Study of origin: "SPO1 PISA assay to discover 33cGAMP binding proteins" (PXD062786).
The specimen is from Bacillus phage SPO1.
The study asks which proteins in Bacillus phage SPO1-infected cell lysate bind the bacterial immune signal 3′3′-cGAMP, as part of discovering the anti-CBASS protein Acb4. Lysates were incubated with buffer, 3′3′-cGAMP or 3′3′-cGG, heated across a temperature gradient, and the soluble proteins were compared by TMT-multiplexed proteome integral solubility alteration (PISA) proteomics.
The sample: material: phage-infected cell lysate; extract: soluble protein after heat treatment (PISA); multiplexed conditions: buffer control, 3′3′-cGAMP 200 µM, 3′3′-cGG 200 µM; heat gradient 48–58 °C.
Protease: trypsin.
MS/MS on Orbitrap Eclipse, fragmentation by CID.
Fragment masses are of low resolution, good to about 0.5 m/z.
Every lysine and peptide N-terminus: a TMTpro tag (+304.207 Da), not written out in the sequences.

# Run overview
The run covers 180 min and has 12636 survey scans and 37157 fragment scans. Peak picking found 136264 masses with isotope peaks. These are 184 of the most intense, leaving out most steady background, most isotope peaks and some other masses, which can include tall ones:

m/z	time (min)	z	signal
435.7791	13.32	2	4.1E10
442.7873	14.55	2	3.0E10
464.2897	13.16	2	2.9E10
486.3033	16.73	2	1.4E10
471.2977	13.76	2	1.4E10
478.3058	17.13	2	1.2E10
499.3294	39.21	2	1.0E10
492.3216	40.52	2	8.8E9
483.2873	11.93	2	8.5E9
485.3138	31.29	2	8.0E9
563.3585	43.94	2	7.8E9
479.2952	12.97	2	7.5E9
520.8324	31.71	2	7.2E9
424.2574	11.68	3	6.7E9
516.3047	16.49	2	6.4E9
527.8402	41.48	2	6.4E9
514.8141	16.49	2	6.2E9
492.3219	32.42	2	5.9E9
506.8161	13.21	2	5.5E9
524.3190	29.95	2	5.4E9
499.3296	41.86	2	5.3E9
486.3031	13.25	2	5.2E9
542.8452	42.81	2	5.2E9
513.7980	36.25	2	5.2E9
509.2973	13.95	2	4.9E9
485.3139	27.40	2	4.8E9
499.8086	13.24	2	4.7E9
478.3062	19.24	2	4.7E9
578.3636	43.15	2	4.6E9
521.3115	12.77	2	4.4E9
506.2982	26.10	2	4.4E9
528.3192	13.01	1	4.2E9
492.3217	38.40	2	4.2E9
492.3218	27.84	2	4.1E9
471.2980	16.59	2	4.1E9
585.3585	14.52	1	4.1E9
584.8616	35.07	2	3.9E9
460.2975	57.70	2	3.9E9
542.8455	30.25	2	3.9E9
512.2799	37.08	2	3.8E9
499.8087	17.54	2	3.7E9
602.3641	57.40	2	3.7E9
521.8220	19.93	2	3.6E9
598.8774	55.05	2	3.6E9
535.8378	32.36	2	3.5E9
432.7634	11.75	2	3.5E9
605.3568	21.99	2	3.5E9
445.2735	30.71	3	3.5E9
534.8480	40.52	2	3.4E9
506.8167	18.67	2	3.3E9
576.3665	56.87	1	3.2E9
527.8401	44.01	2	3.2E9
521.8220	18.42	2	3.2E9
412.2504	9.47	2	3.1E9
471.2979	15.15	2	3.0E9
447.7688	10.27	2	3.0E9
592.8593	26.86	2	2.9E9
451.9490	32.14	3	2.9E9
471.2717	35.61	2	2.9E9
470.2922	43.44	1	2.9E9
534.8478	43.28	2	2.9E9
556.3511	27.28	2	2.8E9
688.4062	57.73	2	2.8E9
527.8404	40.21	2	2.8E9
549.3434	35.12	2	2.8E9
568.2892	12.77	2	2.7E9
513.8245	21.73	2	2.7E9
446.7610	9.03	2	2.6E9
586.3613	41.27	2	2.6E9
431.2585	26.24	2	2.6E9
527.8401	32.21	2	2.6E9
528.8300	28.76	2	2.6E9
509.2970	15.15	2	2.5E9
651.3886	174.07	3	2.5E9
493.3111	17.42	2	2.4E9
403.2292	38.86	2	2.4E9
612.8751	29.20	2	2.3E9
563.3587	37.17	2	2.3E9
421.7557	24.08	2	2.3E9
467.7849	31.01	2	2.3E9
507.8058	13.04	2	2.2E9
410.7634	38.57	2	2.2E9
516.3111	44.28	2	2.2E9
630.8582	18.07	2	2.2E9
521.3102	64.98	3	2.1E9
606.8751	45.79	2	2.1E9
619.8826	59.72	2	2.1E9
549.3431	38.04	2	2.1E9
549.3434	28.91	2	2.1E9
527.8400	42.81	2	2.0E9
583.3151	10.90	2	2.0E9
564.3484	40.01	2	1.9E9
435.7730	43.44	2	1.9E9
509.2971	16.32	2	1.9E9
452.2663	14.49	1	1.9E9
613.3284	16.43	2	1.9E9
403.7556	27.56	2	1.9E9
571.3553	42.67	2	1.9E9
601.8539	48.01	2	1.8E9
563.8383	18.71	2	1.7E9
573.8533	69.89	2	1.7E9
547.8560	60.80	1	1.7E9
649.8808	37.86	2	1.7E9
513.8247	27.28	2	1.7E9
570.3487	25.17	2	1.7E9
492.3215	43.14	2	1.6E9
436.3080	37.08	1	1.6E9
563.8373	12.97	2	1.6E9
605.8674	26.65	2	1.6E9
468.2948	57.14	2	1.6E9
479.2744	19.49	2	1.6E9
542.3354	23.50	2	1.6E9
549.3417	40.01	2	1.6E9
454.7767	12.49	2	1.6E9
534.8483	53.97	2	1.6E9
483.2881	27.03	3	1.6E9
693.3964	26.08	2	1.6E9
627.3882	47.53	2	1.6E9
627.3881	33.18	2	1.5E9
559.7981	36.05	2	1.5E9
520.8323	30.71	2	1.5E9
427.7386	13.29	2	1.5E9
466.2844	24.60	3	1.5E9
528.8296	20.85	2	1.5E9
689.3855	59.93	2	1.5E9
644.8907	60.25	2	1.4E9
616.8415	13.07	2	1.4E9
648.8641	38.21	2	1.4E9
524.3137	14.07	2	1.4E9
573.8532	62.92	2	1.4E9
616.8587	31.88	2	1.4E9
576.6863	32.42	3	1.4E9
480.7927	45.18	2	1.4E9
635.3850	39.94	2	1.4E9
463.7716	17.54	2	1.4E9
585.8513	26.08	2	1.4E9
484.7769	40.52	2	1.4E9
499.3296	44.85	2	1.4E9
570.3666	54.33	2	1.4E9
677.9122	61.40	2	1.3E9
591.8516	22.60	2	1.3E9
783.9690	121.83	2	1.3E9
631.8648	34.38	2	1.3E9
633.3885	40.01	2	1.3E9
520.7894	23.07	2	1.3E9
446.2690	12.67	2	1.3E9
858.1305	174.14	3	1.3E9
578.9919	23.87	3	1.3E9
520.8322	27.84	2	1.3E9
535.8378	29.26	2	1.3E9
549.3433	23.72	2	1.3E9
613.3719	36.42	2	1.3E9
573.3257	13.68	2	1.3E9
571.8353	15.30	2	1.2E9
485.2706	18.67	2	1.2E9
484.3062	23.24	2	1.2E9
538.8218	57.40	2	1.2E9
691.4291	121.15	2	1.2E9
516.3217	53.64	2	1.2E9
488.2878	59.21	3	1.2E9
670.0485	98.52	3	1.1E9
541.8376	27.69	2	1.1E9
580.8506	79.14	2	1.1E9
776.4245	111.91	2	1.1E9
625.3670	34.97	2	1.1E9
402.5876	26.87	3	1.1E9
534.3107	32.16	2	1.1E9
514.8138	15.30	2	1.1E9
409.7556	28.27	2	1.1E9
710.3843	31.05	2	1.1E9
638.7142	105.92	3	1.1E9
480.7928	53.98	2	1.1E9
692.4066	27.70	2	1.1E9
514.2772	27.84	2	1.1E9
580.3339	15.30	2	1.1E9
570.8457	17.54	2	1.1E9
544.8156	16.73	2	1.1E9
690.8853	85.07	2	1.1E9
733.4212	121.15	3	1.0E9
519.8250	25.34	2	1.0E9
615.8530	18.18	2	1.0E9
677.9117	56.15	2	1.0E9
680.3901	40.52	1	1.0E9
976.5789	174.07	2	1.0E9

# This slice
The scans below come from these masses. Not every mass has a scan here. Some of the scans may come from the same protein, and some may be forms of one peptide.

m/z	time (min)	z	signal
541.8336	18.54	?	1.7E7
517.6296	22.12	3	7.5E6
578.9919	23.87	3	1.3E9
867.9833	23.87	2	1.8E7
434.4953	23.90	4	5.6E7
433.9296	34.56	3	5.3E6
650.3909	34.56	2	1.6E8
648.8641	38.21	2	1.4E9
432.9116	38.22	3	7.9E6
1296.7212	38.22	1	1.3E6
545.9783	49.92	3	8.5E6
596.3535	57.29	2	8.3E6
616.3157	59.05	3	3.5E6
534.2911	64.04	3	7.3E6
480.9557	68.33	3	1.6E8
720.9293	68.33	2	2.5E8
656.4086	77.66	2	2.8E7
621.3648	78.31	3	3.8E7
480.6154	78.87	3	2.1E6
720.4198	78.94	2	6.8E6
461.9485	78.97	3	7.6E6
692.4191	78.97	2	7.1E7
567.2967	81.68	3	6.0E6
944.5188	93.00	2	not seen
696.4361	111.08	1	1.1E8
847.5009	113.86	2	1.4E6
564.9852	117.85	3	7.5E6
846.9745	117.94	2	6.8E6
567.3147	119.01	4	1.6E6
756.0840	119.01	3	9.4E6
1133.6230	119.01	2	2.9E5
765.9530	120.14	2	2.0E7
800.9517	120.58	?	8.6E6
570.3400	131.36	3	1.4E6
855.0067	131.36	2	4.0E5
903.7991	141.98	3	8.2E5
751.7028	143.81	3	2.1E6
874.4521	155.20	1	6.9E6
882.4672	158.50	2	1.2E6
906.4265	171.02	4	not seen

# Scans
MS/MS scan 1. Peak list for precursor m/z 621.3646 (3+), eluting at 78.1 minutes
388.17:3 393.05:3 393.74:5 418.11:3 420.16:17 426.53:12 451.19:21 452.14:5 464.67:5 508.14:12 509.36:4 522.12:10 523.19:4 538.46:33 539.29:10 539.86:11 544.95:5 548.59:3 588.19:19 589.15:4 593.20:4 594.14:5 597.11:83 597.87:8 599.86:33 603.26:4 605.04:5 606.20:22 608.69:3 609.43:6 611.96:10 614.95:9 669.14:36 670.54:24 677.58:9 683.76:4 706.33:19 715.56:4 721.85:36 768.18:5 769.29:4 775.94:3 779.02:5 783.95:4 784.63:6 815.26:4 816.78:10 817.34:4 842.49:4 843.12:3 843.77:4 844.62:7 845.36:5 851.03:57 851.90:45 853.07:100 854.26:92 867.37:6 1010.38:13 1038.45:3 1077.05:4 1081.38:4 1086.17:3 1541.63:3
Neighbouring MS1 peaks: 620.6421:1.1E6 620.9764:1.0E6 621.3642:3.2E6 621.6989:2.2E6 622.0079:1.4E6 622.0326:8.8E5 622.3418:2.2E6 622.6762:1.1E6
ID: DKPEDFAK - near certain
Fragment annotation:
451.19  y1 +K
522.12  y2 +A
669.14  y3 +F
1010.38  y6 +PED
721.85  y7 2+ +K
420.16  b1 +D
426.53  b2 2+ +K
539.86  b4 2+ +PE
597.11  b5 2+ +D
670.54  b6 2+ +F
706.33  b7 2+ +A
588.19  b5-H2O 2+
452.14  y1 iso1
523.19  y2 iso1

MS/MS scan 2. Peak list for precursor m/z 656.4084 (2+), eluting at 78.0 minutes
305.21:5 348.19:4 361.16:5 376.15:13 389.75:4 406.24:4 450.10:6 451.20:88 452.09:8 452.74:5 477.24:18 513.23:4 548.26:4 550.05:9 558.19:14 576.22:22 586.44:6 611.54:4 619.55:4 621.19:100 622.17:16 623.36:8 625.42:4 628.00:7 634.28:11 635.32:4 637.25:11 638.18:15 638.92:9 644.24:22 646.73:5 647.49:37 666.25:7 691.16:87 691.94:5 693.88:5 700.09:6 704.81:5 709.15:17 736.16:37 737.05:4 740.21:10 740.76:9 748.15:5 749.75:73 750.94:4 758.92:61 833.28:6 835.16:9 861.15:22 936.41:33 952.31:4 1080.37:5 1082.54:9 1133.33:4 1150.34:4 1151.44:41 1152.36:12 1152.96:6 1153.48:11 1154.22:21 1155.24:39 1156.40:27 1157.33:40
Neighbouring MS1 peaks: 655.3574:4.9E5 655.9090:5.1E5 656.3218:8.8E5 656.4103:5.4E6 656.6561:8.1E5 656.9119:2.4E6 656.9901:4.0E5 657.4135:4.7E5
ID: ATVDGLK - near certain
Fragment annotation:
451.20  y1 +K
621.19  y3 +GL
736.16  y4 +D
835.16  y5 +V
936.41  y6 +T
376.15  b1 +A
477.24  b2 +T
576.22  b3 +V
691.16  b4 +D
748.15  b5 +G
861.15  b6 +L
558.19  b3-H2O
348.19  a1
548.26  a3
647.49  p-H2O 2+
452.09  y1 iso1
622.17  y3 iso1
737.05  y4 iso1

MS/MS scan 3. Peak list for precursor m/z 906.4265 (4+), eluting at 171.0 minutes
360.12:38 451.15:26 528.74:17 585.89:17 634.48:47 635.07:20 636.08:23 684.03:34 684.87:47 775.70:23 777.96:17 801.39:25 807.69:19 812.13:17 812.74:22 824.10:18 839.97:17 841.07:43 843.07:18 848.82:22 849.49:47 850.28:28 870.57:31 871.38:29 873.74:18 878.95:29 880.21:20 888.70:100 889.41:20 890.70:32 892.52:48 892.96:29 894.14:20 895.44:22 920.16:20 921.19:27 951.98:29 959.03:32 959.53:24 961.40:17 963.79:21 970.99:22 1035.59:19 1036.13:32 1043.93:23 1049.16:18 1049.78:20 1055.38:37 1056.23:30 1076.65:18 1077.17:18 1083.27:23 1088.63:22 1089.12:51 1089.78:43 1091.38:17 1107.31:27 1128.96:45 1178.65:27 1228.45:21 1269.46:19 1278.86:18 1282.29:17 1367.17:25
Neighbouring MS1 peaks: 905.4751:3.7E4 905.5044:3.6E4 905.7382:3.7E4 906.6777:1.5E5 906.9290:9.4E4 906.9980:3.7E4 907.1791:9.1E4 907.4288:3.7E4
ID: YDDNFPLVVWQTGSGTQSNMNM[+31.9898]NEVVANR - long shot / YDDNFPLVVWQTGSGTQSNM[+31.9898]NMNEVVANR - long shot
Localization is not certain.
Fragment annotation (best match):
360.12  y3 +ANR
801.39  y7
848.82  y15 2+
892.52  y16 2+ +S
921.19  y17 2+ +G
1035.59  y19 2+ +QT
1128.96  y20 2+ +W
812.13  b4
959.03  b5 +F
963.79  b14 2+
1107.31  b17 2+ +GTQ

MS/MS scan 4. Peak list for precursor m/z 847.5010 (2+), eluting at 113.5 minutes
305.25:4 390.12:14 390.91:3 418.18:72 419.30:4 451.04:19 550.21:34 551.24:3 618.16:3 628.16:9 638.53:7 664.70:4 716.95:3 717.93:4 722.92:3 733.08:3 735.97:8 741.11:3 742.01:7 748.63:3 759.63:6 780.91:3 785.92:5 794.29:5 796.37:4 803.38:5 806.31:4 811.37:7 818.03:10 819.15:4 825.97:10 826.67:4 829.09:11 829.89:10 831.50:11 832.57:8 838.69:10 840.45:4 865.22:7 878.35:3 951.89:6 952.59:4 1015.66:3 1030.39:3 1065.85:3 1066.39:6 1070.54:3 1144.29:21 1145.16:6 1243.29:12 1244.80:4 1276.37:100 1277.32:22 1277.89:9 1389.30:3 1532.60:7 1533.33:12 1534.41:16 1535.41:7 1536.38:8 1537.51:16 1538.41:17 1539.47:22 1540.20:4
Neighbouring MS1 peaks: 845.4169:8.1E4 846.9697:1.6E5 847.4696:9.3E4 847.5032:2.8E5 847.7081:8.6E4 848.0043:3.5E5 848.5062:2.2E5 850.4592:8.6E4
ID: LPLNSEADVK - near certain
Fragment annotation:
451.04  y1 +K
550.21  y2 +V
865.22  y5 +EAD
1066.39  y7 +NS
1276.37  y9 +PL
418.18  b1 +L
628.16  b3 +PL
742.01  b4 +N
829.09  b5 +S
1144.29  b8 +EAD
1243.29  b9 +V
811.37  b5-H2O
390.12  a1
419.30  b1 iso1
551.24  y2 iso1
1145.16  b8 iso1
1277.32  y9 iso1

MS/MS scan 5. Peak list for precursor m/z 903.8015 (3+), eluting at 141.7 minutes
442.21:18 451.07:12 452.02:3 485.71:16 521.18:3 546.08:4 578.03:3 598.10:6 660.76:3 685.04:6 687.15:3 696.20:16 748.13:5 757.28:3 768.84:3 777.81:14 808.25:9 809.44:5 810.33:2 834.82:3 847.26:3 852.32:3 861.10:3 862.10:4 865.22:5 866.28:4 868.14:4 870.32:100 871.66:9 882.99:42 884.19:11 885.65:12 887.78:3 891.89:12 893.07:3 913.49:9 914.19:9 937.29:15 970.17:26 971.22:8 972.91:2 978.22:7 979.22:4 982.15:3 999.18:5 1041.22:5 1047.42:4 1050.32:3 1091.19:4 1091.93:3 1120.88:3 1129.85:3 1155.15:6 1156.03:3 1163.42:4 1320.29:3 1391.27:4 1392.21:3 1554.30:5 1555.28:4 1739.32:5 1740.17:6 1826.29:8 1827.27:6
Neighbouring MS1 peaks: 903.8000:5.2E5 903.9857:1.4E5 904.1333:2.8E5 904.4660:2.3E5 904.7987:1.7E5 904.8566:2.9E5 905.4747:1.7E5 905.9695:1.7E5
ID: TDSGLSIINDAYNASPTSM[+15.9949]K - near certain
Fragment annotation:
451.07  y1 +K
598.10  y2 +M[+15.9949]
685.04  y3 +S
442.21  y5 2+ +PT
970.17  y6 +S
485.71  y6 2+
1041.22  y7 +A
1155.15  y8 +N
578.03  y8 2+
978.22  b7
1091.19  b8 +I
1320.29  b10 +ND
660.76  b10 2+
1391.27  b11 +A
696.20  b11 2+
777.81  b12 2+ +Y
834.82  b13 2+ +N
870.32  b14 2+ +A
1129.85  b19 2+
847.26  b6-H2O
861.10  b14-H2O 2+
1047.42  b18-H2O 2+
1120.88  b19-H2O 2+
913.49  b15 2+ or y14-H2O 2+
452.02  y1 iso1
971.22  y6 iso1
979.22  b7 iso1
1156.03  y8 iso1
1392.21  b11 iso1

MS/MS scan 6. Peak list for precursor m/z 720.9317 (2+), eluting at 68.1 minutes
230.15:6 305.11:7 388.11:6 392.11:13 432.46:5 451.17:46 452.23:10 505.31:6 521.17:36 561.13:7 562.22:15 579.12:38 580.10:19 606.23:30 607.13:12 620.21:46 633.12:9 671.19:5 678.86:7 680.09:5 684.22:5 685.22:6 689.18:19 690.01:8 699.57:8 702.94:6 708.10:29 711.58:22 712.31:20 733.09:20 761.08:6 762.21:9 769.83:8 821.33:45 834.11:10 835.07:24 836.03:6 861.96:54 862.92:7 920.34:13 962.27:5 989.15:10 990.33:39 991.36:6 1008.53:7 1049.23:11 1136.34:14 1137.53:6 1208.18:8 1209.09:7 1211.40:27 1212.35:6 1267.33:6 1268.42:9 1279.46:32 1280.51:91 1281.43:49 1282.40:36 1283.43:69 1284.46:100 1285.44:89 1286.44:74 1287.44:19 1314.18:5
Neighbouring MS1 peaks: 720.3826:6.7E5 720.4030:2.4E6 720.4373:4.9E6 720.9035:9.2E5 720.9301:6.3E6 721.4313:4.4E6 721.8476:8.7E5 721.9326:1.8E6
ID: SEVLEQK - near certain
Fragment annotation:
451.17  y1 +K
579.12  y2 +Q
708.10  y3 +E
821.33  y4 +L
920.34  y5 +V
392.11  b1 +S
521.17  b2 +E
620.21  b3 +V
990.33  b6 +LEQ
561.13  y2-H2O
562.22  y2-NH3
711.58  p-H2O 2+
452.23  y1 iso1
580.10  y2 iso1
991.36  b6 iso1

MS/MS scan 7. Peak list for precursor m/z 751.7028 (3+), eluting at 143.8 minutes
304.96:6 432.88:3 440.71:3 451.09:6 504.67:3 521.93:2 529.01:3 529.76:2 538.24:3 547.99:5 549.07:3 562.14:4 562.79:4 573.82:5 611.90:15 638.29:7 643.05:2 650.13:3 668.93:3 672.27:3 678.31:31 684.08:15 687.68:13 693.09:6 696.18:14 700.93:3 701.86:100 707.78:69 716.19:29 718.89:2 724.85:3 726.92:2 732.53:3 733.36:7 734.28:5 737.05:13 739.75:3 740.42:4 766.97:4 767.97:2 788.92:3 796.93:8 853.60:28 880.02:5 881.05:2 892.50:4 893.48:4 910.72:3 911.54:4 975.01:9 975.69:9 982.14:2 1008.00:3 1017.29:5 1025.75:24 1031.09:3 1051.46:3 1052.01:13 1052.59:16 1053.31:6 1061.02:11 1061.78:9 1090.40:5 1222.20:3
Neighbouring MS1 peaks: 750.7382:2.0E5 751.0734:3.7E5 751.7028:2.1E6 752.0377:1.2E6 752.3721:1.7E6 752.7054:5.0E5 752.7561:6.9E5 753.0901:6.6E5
ID: M[+15.9949]SDLLQDVNQQLDQTAN - very likely
Fragment annotation:
611.90  b8 2+
668.93  b9 2+ +N
796.93  b11 2+ +QQ
853.60  b12 2+ +L
975.01  b14 2+ +DQ
1025.75  b15 2+ +T
1061.02  b16 2+ +A
678.31  y12-H2O 2+
1052.01  b16-H2O 2+

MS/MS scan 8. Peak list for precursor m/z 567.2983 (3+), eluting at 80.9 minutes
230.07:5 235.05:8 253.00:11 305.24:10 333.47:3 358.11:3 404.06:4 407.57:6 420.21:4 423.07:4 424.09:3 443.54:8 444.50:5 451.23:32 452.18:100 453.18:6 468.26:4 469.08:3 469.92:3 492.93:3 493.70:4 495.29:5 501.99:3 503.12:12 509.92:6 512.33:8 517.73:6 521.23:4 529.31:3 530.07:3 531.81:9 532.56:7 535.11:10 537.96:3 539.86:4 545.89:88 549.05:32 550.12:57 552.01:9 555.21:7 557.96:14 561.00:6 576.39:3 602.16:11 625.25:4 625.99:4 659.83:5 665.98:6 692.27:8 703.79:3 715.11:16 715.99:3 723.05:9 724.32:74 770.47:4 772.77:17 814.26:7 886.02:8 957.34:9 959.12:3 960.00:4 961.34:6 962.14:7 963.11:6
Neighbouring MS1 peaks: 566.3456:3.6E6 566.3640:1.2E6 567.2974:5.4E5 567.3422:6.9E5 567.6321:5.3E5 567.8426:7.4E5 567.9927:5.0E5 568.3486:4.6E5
ID: SPILVYGHM[+15.9949]EPH - near certain
Fragment annotation:
253.00  y2 +PH
665.98  y5 +HM[+15.9949]E
723.05  y6 +G
886.02  y7 +Y
443.54  y7 2+
550.12  y9 2+ +LV
602.16  b3 +SPI
814.26  b5 +LV
659.83  b9 2+
724.32  b10 2+ +E
772.77  b11 2+ +P
715.11  b4 or b10-H2O 2+

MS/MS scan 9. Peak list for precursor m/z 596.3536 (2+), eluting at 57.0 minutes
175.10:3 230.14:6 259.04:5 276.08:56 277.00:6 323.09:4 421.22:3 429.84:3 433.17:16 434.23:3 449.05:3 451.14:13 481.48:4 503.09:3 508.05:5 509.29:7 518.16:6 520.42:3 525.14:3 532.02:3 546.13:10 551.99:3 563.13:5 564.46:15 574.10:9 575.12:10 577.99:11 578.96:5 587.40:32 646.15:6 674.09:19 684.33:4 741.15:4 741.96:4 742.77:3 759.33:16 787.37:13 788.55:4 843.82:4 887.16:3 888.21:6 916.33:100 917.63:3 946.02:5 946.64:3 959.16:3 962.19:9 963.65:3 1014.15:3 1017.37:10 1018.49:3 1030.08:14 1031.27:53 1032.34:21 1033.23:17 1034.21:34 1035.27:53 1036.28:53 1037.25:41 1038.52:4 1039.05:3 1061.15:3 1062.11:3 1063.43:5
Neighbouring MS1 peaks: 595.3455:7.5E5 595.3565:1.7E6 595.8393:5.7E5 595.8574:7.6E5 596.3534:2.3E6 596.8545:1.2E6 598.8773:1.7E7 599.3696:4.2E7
ID: QIQLETR - near certain
From: Gp20.1 (20.1, B6V2R9)
Fragment annotation:
175.10  y1 +R
276.08  y2 +T
759.33  y6
433.17  b1 +Q
546.13  b2 +I
674.09  b3 +Q
787.37  b4 +L
916.33  b5 +E
1017.37  b6 +T
259.04  y2-NH3
741.15  y6-H2O
587.40  p-H2O 2+
434.23  b1 iso1
788.55  b4 iso1
1018.49  b6 iso1

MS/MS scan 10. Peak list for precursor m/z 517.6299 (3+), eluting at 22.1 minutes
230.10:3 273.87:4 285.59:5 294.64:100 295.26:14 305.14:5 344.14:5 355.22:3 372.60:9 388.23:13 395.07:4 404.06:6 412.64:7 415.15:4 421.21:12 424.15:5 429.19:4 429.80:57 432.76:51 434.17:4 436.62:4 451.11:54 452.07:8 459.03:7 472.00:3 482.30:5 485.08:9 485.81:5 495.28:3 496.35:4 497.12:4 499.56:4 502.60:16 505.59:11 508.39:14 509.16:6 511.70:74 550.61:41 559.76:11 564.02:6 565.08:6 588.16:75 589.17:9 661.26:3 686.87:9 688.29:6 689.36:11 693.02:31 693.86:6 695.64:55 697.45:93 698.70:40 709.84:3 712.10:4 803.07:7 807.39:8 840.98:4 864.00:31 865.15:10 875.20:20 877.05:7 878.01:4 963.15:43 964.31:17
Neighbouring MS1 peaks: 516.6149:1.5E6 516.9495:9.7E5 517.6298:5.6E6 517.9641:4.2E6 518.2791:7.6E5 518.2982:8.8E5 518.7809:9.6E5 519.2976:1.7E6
ID: GTTENGVHK - near certain
Fragment annotation:
451.11  y1 +K
588.16  y2 +H
294.64  y2 2+
372.60  y4 2+ +GV
429.80  y5 2+ +N
564.02  b3 +GTT
693.02  b4 +E
404.06  b5 2+ +N
864.00  b6 +G
432.76  b6 2+
963.15  b7 +V
550.61  b8 2+ +H
485.08  y6-H2O 2+
511.70  p-H2O 3+
452.07  y1 iso1
589.17  y2 iso1
693.86  b4 iso1
865.15  b6 iso1
964.31  b7 iso1

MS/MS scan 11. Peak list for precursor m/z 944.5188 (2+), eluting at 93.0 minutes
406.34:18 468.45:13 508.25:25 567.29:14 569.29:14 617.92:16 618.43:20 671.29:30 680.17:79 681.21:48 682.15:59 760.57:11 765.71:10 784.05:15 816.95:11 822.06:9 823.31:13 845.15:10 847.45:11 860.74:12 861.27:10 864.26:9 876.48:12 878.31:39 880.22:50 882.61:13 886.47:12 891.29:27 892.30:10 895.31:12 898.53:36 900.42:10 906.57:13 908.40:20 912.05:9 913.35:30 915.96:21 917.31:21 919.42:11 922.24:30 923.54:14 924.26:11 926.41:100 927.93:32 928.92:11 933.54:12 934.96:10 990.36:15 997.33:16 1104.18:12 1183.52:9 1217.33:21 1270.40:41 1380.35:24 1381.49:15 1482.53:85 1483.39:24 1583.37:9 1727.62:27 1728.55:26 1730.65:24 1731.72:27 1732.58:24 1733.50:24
ID: TPDSGEVNIYGK - near certain
Fragment annotation:
508.25  y2 +GK
671.29  y3 +Y
898.53  y5 +NI
997.33  y6 +V
1183.52  y8 +GE
1270.40  y9 +S
1482.53  y11 +PD
406.34  b1 +T
618.43  b3 +PD
891.29  b6 +SGE
990.36  b7 +V
1217.33  b9 +NI
880.22  y5-H2O
892.30  b6 iso1
1483.39  y11 iso1

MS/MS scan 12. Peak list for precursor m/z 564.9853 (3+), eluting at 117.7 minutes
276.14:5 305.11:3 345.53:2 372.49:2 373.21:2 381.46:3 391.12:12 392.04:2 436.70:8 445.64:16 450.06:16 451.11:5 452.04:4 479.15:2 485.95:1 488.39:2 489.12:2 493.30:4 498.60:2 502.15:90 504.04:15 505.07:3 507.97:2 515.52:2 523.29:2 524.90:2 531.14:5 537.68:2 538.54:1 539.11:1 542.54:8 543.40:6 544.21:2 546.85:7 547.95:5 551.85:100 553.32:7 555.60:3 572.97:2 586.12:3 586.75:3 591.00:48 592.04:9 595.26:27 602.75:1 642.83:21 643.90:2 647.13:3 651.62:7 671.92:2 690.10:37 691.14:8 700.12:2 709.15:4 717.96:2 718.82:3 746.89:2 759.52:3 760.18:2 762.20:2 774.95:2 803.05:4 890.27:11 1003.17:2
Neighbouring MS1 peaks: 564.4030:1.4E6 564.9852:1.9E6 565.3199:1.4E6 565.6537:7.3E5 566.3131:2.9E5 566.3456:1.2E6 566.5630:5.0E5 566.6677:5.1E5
ID: ALGTDQLVSIDTR - near certain
Fragment annotation:
276.14  y2 +TR
391.12  y3 +D
504.04  y4 +I
591.00  y5 +S
690.10  y6 +V
489.12  b2 +AL
647.13  b4 +GT
890.27  b6 +DQ
445.64  b6 2+
502.15  b7 2+ +L
551.85  b8 2+ +V
595.26  b9 2+ +S
709.15  b11 2+ +ID
436.70  b6-H2O 2+
642.83  b10-H2O 2+
392.04  y3 iso1
505.07  y4 iso1
592.04  y5 iso1
691.14  y6 iso1

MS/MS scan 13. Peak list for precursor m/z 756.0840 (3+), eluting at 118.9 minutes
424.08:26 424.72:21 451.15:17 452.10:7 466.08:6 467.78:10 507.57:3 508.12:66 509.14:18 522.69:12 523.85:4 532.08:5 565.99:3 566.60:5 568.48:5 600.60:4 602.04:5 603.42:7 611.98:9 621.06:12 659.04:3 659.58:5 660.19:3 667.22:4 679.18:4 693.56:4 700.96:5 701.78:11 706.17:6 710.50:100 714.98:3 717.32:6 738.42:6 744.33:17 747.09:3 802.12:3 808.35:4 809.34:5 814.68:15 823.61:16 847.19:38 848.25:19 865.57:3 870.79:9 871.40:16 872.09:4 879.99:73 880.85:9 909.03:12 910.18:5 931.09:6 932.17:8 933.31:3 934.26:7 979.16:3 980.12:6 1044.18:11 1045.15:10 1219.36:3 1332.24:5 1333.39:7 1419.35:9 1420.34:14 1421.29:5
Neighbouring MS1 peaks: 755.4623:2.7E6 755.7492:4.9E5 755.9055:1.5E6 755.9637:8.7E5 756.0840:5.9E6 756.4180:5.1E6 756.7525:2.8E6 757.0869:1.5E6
ID: PAESIEISSNSPEIGK - near certain
Fragment annotation:
451.15  y1 +K
508.12  y2 +G
621.06  y3 +I
847.19  y5 +PE
424.08  y5 2+
934.26  y6 +S
467.78  y6 2+
611.98  y9 2+ +SSN
602.04  b3 +PAE
802.12  b5 +SI
931.09  b6 +E
1044.18  b7 +I
522.69  b7 2+
565.99  b8 2+ +S
1332.24  b10 +SN
1419.35  b11 +S
710.50  b11 2+
879.99  b14 2+ +PEI
600.60  b9-H2O 2+
870.79  b14-H2O 2+
823.61  b13 2+ or y13-H2O 2+
509.14  y2 iso1
848.25  y5 iso1

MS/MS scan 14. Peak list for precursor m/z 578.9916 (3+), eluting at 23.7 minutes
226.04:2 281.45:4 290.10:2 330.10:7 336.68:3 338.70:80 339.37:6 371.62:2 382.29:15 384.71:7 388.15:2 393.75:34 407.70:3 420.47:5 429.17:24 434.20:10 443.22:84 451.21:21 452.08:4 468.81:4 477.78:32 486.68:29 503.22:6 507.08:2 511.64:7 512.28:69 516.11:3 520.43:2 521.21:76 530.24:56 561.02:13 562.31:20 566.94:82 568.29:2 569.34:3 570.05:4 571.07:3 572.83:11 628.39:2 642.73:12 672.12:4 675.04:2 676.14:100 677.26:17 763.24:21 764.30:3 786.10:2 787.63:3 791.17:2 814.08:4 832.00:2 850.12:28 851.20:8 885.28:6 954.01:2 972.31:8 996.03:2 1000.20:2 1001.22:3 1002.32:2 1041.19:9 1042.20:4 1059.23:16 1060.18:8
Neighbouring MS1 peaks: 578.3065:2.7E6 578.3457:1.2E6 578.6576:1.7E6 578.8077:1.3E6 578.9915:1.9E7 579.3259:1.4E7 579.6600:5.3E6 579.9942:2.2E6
ID: EHTNVSSPQK - near certain
Fragment annotation:
451.21  y1 +K
226.04  y1 2+
676.14  y3 +PQ
338.70  y3 2+
763.24  y4 +S
382.29  y4 2+
850.12  y5 +S
672.12  b3 +EHT
786.10  b4 +N
393.75  b4 2+
885.28  b5 +V
443.22  b5 2+
972.31  b6 +S
486.68  b6 2+
1059.23  b7 +S
530.24  b7 2+
642.73  b9 2+ +PQ
561.02  y2-H2O
477.78  b6-H2O 2+
1041.19  b7-H2O
521.21  b7-H2O 2+
572.83  p-H2O 3+
452.08  y1 iso1
677.26  y3 iso1
764.30  y4 iso1
851.20  y5 iso1
1042.20  b7-H2O iso1
1060.18  b7 iso1

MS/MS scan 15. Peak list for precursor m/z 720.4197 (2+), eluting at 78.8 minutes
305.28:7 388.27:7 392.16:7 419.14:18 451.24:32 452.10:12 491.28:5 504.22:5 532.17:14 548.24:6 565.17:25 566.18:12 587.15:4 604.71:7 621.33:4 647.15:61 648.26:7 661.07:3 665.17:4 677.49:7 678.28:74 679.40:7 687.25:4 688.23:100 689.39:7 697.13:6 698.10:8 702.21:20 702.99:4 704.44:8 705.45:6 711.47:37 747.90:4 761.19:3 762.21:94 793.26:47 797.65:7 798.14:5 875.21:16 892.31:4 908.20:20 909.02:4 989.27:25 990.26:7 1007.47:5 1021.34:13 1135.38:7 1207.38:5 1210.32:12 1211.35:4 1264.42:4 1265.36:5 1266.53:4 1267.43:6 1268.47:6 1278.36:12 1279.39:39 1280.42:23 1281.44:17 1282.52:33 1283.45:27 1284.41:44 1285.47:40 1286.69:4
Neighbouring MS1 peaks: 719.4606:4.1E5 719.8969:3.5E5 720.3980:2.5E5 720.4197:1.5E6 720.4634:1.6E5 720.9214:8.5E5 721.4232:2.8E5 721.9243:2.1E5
ID: NIDDLNK - near certain
Fragment annotation:
451.24  y1 +K
565.17  y2 +N
678.28  y3 +L
793.26  y4 +D
908.20  y5 +D
1021.34  y6 +I
419.14  b1 +N
532.17  b2 +I
647.15  b3 +D
762.21  b4 +D
875.21  b5 +L
989.27  b6 +N
548.24  y2-NH3
504.22  a2
711.47  p-H2O 2+
452.10  y1 iso1
566.18  y2 iso1
648.26  b3 iso1
679.40  y3 iso1
909.02  y5 iso1
990.26  b6 iso1

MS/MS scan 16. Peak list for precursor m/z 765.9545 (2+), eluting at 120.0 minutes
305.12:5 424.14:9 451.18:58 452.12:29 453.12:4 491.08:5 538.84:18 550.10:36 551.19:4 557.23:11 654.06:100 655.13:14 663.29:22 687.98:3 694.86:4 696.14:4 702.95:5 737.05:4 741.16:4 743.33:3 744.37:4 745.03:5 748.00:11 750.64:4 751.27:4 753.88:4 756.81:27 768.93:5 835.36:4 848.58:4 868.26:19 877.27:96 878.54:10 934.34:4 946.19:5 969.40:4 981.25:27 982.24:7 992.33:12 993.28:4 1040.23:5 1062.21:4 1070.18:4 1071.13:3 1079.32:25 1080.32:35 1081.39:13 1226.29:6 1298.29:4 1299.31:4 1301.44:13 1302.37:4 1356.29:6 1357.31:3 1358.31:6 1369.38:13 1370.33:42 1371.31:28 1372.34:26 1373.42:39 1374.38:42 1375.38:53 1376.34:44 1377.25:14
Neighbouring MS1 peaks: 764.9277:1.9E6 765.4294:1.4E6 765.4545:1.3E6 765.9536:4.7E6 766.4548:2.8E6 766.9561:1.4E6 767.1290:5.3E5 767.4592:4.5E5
ID: FSN[+0.9840]DVIVK - near certain
Fragment annotation:
451.18  y1 +K
550.10  y2 +V
663.29  y3 +I
877.27  y5 +DV
992.33  y6 +N[+0.9840]
1079.32  y7 +S
538.84  b2 +FS
654.06  b3 +N[+0.9840]
768.93  b4 +D
868.26  b5 +V
981.25  b6 +I
1080.32  b7 +V
744.37  y4-H2O
751.27  b4-H2O
424.14  a1
741.16  a4
756.81  p-H2O 2+
551.19  y2 iso1
655.13  b3 iso1
982.24  b6 iso1
993.28  y6 iso1
1081.39  b7 iso1

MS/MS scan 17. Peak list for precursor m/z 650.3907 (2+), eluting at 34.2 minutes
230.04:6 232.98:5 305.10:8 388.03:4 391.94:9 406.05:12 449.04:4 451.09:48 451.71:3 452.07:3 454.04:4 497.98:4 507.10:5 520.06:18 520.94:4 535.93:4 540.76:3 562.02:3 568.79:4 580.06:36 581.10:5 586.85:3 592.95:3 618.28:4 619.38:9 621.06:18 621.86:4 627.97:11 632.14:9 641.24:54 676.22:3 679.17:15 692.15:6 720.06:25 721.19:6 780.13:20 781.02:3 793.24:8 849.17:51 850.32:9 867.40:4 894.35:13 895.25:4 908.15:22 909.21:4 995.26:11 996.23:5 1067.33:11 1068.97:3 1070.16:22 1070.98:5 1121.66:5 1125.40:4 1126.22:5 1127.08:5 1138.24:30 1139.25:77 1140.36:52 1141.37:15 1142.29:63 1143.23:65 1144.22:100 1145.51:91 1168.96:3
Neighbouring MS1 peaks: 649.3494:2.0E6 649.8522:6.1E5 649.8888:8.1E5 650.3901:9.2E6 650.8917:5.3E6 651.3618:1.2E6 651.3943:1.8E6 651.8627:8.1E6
ID: SGATVEK - near certain
From: Gp32.8 (32.8, B6V2K5)
Fragment annotation:
451.09  y1 +K
580.06  y2 +E
679.17  y3 +V
780.13  y4 +T
908.15  y6 +GA
391.94  b1 +S
449.04  b2 +G
520.06  b3 +A
621.06  b4 +T
720.06  b5 +V
849.17  b6 +E
562.02  y2-H2O
692.15  a5
641.24  p-H2O 2+
520.94  b3 iso1
581.10  y2 iso1
721.19  b5 iso1
781.02  y4 iso1
850.32  b6 iso1
909.21  y6 iso1

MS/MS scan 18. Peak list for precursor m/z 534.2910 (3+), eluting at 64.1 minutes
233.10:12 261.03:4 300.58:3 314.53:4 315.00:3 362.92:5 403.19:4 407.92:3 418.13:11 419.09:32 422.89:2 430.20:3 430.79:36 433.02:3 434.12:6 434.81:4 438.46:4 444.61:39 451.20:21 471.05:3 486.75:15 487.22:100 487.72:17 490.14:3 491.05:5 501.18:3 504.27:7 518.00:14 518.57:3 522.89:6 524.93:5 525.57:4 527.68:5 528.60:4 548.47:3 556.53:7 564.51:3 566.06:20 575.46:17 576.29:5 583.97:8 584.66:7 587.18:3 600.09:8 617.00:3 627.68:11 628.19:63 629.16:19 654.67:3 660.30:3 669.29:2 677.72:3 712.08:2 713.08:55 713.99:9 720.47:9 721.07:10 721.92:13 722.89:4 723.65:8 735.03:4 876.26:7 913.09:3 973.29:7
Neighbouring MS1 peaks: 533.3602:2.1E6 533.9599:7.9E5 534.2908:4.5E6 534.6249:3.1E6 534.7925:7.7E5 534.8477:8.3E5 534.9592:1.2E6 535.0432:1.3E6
ID: EGHPYFDK - near certain
Fragment annotation:
451.20  y1 +K
566.06  y2 +D
713.08  y3 +F
876.26  y4 +Y
973.29  y5 +P
487.22  y5 2+
491.05  b2 +EG
628.19  b3 +H
444.61  b5 2+ +PY
518.00  b6 2+ +F
600.09  a3
575.46  b7 2+ or y7-H2O 2+
629.16  b3 iso1
713.99  y3 iso1

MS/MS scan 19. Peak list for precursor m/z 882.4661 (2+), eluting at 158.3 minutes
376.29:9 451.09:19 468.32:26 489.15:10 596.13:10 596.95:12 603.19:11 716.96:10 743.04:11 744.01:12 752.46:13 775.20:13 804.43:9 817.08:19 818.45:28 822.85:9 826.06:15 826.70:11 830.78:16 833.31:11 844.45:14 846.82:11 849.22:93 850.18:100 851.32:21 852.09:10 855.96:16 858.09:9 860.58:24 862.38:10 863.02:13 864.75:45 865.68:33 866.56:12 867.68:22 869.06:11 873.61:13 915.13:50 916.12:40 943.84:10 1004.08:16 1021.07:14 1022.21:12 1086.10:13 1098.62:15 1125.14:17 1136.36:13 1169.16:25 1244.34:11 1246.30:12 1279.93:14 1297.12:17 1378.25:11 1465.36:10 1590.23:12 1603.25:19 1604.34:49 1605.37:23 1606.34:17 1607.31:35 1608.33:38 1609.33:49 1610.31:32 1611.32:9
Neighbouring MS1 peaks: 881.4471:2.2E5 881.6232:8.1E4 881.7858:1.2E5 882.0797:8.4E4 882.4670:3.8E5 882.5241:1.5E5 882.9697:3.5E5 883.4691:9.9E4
ID: unassigned

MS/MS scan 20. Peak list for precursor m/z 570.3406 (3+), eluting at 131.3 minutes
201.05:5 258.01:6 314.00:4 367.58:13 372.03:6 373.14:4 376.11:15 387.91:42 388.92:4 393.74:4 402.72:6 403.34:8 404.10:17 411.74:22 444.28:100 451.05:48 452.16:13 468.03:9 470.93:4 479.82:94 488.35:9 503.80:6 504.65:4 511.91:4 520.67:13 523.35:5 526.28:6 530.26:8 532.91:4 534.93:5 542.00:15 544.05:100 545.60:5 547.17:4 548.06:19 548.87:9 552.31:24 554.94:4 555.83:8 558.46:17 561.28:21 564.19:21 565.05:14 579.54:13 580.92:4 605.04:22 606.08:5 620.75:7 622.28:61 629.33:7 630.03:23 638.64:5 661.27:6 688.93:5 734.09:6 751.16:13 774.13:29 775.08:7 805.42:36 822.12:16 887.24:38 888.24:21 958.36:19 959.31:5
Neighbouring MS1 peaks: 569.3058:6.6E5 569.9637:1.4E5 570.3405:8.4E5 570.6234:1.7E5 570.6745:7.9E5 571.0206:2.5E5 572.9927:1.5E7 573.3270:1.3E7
ID: IDQLIAEGNK - near certain
Fragment annotation:
451.05  y1 +K
565.05  y2 +N
622.28  y3 +G
751.16  y4 +E
376.11  y4 2+
822.12  y5 +A
411.74  y5 2+
468.03  y6 2+ +I
661.27  b3 +IDQ
774.13  b4 +L
887.24  b5 +I
444.28  b5 2+
958.36  b6 +A
479.82  b6 2+
544.05  b7 2+ +E
630.03  b9 2+ +GN
547.17  y2-H2O
548.06  y2-NH3
605.04  y3-NH3
734.09  y4-NH3
579.54  y8-H2O 2+
452.16  y1 iso1
548.87  y2-NH3 iso1
606.08  y3-NH3 iso1
775.08  b4 iso1
888.24  b5 iso1
959.31  b6 iso1

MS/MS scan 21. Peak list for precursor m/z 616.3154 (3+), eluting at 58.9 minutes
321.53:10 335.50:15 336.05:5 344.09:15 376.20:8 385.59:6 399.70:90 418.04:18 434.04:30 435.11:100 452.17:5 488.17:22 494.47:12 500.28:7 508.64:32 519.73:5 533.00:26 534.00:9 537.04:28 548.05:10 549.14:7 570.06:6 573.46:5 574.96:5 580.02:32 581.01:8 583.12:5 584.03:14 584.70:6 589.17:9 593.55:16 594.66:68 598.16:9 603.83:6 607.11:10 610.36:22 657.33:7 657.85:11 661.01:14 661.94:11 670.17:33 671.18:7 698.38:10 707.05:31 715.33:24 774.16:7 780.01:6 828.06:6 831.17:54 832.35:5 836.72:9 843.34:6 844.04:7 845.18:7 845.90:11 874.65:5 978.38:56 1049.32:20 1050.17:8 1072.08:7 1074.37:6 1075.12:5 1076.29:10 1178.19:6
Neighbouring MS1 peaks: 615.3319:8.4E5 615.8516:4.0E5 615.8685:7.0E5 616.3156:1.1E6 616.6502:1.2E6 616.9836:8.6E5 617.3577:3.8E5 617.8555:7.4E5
ID: EVHQAFGLQDNER - near certain
Fragment annotation:
418.04  y3 +NER
533.00  y4 +D
661.01  y5 +Q
774.16  y6 +L
831.17  y7 +G
978.38  y8 +F
1049.32  y9 +A
589.17  y10 2+ +Q
707.05  y12 2+ +VH
434.04  b1 +E
670.17  b3 +VH
335.50  b3 2+
399.70  b4 2+ +Q
435.11  b5 2+ +A
508.64  b6 2+ +F
537.04  b7 2+ +G
593.55  b8 2+ +L
715.33  b10 2+ +QD
836.72  b12 2+ +NE
698.38  y12-H2O 2+
584.70  b8-H2O 2+
657.85  b9 2+ or y11 2+
610.36  p-H2O 3+
534.00  y4 iso1
671.18  b3 iso1
832.35  y7 iso1
1050.17  y9 iso1

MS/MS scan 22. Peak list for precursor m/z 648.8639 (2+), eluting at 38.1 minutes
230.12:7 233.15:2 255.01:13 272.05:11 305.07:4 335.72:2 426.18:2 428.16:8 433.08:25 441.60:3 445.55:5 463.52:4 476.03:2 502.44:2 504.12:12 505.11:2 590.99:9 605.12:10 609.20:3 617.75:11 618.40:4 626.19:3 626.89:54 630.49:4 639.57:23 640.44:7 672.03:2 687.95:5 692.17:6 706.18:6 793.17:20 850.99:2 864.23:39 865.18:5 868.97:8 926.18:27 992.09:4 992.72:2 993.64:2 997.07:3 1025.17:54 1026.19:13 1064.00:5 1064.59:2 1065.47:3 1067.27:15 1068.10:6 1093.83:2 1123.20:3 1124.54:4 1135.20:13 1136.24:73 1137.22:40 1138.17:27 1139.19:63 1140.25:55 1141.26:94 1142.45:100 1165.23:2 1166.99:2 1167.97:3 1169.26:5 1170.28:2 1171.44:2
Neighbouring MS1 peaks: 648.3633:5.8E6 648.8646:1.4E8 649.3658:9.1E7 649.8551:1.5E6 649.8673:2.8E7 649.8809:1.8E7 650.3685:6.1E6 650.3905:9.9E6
ID: QATTYGVPR - near certain
Fragment annotation:
272.05  y2 +PR
428.16  y4 +GV
590.99  y5 +Y
692.17  y6 +T
793.17  y7 +T
864.23  y8 +A
433.08  b1 +Q
504.12  b2 +A
605.12  b3 +T
706.18  b4 +T
926.18  b6 +YG
1025.17  b7 +V
255.01  y2-NH3
476.03  a2
639.57  p-H2O 2+
505.11  b2 iso1
865.18  y8 iso1
1026.19  b7 iso1

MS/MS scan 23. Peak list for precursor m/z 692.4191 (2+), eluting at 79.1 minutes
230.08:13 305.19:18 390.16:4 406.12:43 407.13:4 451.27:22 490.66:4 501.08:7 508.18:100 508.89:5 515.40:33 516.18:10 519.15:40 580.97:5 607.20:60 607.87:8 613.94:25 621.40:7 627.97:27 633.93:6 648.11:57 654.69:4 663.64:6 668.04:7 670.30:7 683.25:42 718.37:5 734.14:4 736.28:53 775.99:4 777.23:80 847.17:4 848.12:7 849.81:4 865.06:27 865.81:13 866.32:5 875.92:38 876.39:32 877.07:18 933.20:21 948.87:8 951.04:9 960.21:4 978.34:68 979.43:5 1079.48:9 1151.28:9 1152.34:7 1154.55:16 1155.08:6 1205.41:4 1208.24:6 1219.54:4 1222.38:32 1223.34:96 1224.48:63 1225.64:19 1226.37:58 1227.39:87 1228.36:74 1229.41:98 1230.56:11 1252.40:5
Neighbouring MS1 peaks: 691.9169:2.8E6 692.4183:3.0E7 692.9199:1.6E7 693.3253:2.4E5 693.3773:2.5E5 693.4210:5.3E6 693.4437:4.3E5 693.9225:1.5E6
ID: TLEEVGK - near certain
Fragment annotation:
451.27  y1 +K
508.18  y2 +G
607.20  y3 +V
736.28  y4 +E
865.06  y5 +E
978.34  y6 +L
406.12  b1 +T
519.15  b2 +L
648.11  b3 +E
777.23  b4 +E
876.39  b5 +V
933.20  b6 +G
718.37  y4-H2O
847.17  y5-H2O
501.08  b2-H2O
683.25  p-H2O 2+
407.13  b1 iso1
979.43  y6 iso1

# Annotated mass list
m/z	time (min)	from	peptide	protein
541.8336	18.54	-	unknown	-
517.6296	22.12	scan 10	GTTENGVHK	-
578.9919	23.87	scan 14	EHTNVSSPQK	-
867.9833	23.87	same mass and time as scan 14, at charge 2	EHTNVSSPQK	-
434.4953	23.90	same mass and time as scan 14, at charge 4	EHTNVSSPQK	-
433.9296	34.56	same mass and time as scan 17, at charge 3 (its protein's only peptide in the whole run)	SGATVEK	Gp32.8 (B6V2K5) (rests on one peptide)
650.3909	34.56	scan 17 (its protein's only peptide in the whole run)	SGATVEK	Gp32.8 (B6V2K5) (rests on one peptide)
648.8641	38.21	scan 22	QATTYGVPR	-
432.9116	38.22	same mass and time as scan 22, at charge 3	QATTYGVPR	-
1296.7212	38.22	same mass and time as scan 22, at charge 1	QATTYGVPR	-
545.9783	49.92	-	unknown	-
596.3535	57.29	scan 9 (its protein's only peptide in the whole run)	QIQLETR	Gp20.1 (B6V2R9) (rests on one peptide)
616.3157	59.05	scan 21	EVHQAFGLQDNER	-
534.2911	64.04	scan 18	EGHPYFDK	-
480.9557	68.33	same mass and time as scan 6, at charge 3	SEVLEQK	-
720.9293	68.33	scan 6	SEVLEQK	-
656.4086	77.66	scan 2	ATVDGLK	-
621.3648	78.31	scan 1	DKPEDFAK	-
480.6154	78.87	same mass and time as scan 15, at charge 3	NIDDLNK	-
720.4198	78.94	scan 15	NIDDLNK	-
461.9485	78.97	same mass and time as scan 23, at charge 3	TLEEVGK	-
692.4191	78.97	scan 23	TLEEVGK	-
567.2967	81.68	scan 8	SPILVYGHM[+15.9949]EPH	-
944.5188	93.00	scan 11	TPDSGEVNIYGK	-
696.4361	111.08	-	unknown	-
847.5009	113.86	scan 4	LPLNSEADVK	-
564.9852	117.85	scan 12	ALGTDQLVSIDTR	-
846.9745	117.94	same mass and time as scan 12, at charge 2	ALGTDQLVSIDTR	-
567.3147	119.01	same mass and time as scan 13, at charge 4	PAESIEISSNSPEIGK	-
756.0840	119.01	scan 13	PAESIEISSNSPEIGK	-
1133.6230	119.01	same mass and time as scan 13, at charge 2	PAESIEISSNSPEIGK	-
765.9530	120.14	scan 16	FSN[+0.9840]DVIVK	-
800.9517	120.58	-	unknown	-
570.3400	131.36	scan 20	IDQLIAEGNK	-
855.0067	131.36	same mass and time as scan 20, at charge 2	IDQLIAEGNK	-
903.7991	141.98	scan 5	TDSGLSIINDAYNASPTSM[+15.9949]K	-
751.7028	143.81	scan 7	M[+15.9949]SDLLQDVNQQLDQTAN	-
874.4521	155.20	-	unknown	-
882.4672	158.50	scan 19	unknown	-
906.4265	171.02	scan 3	YDDNFPLVVWQTGSGTQSNMNM[+31.9898]NEVVANR (only a guess)	-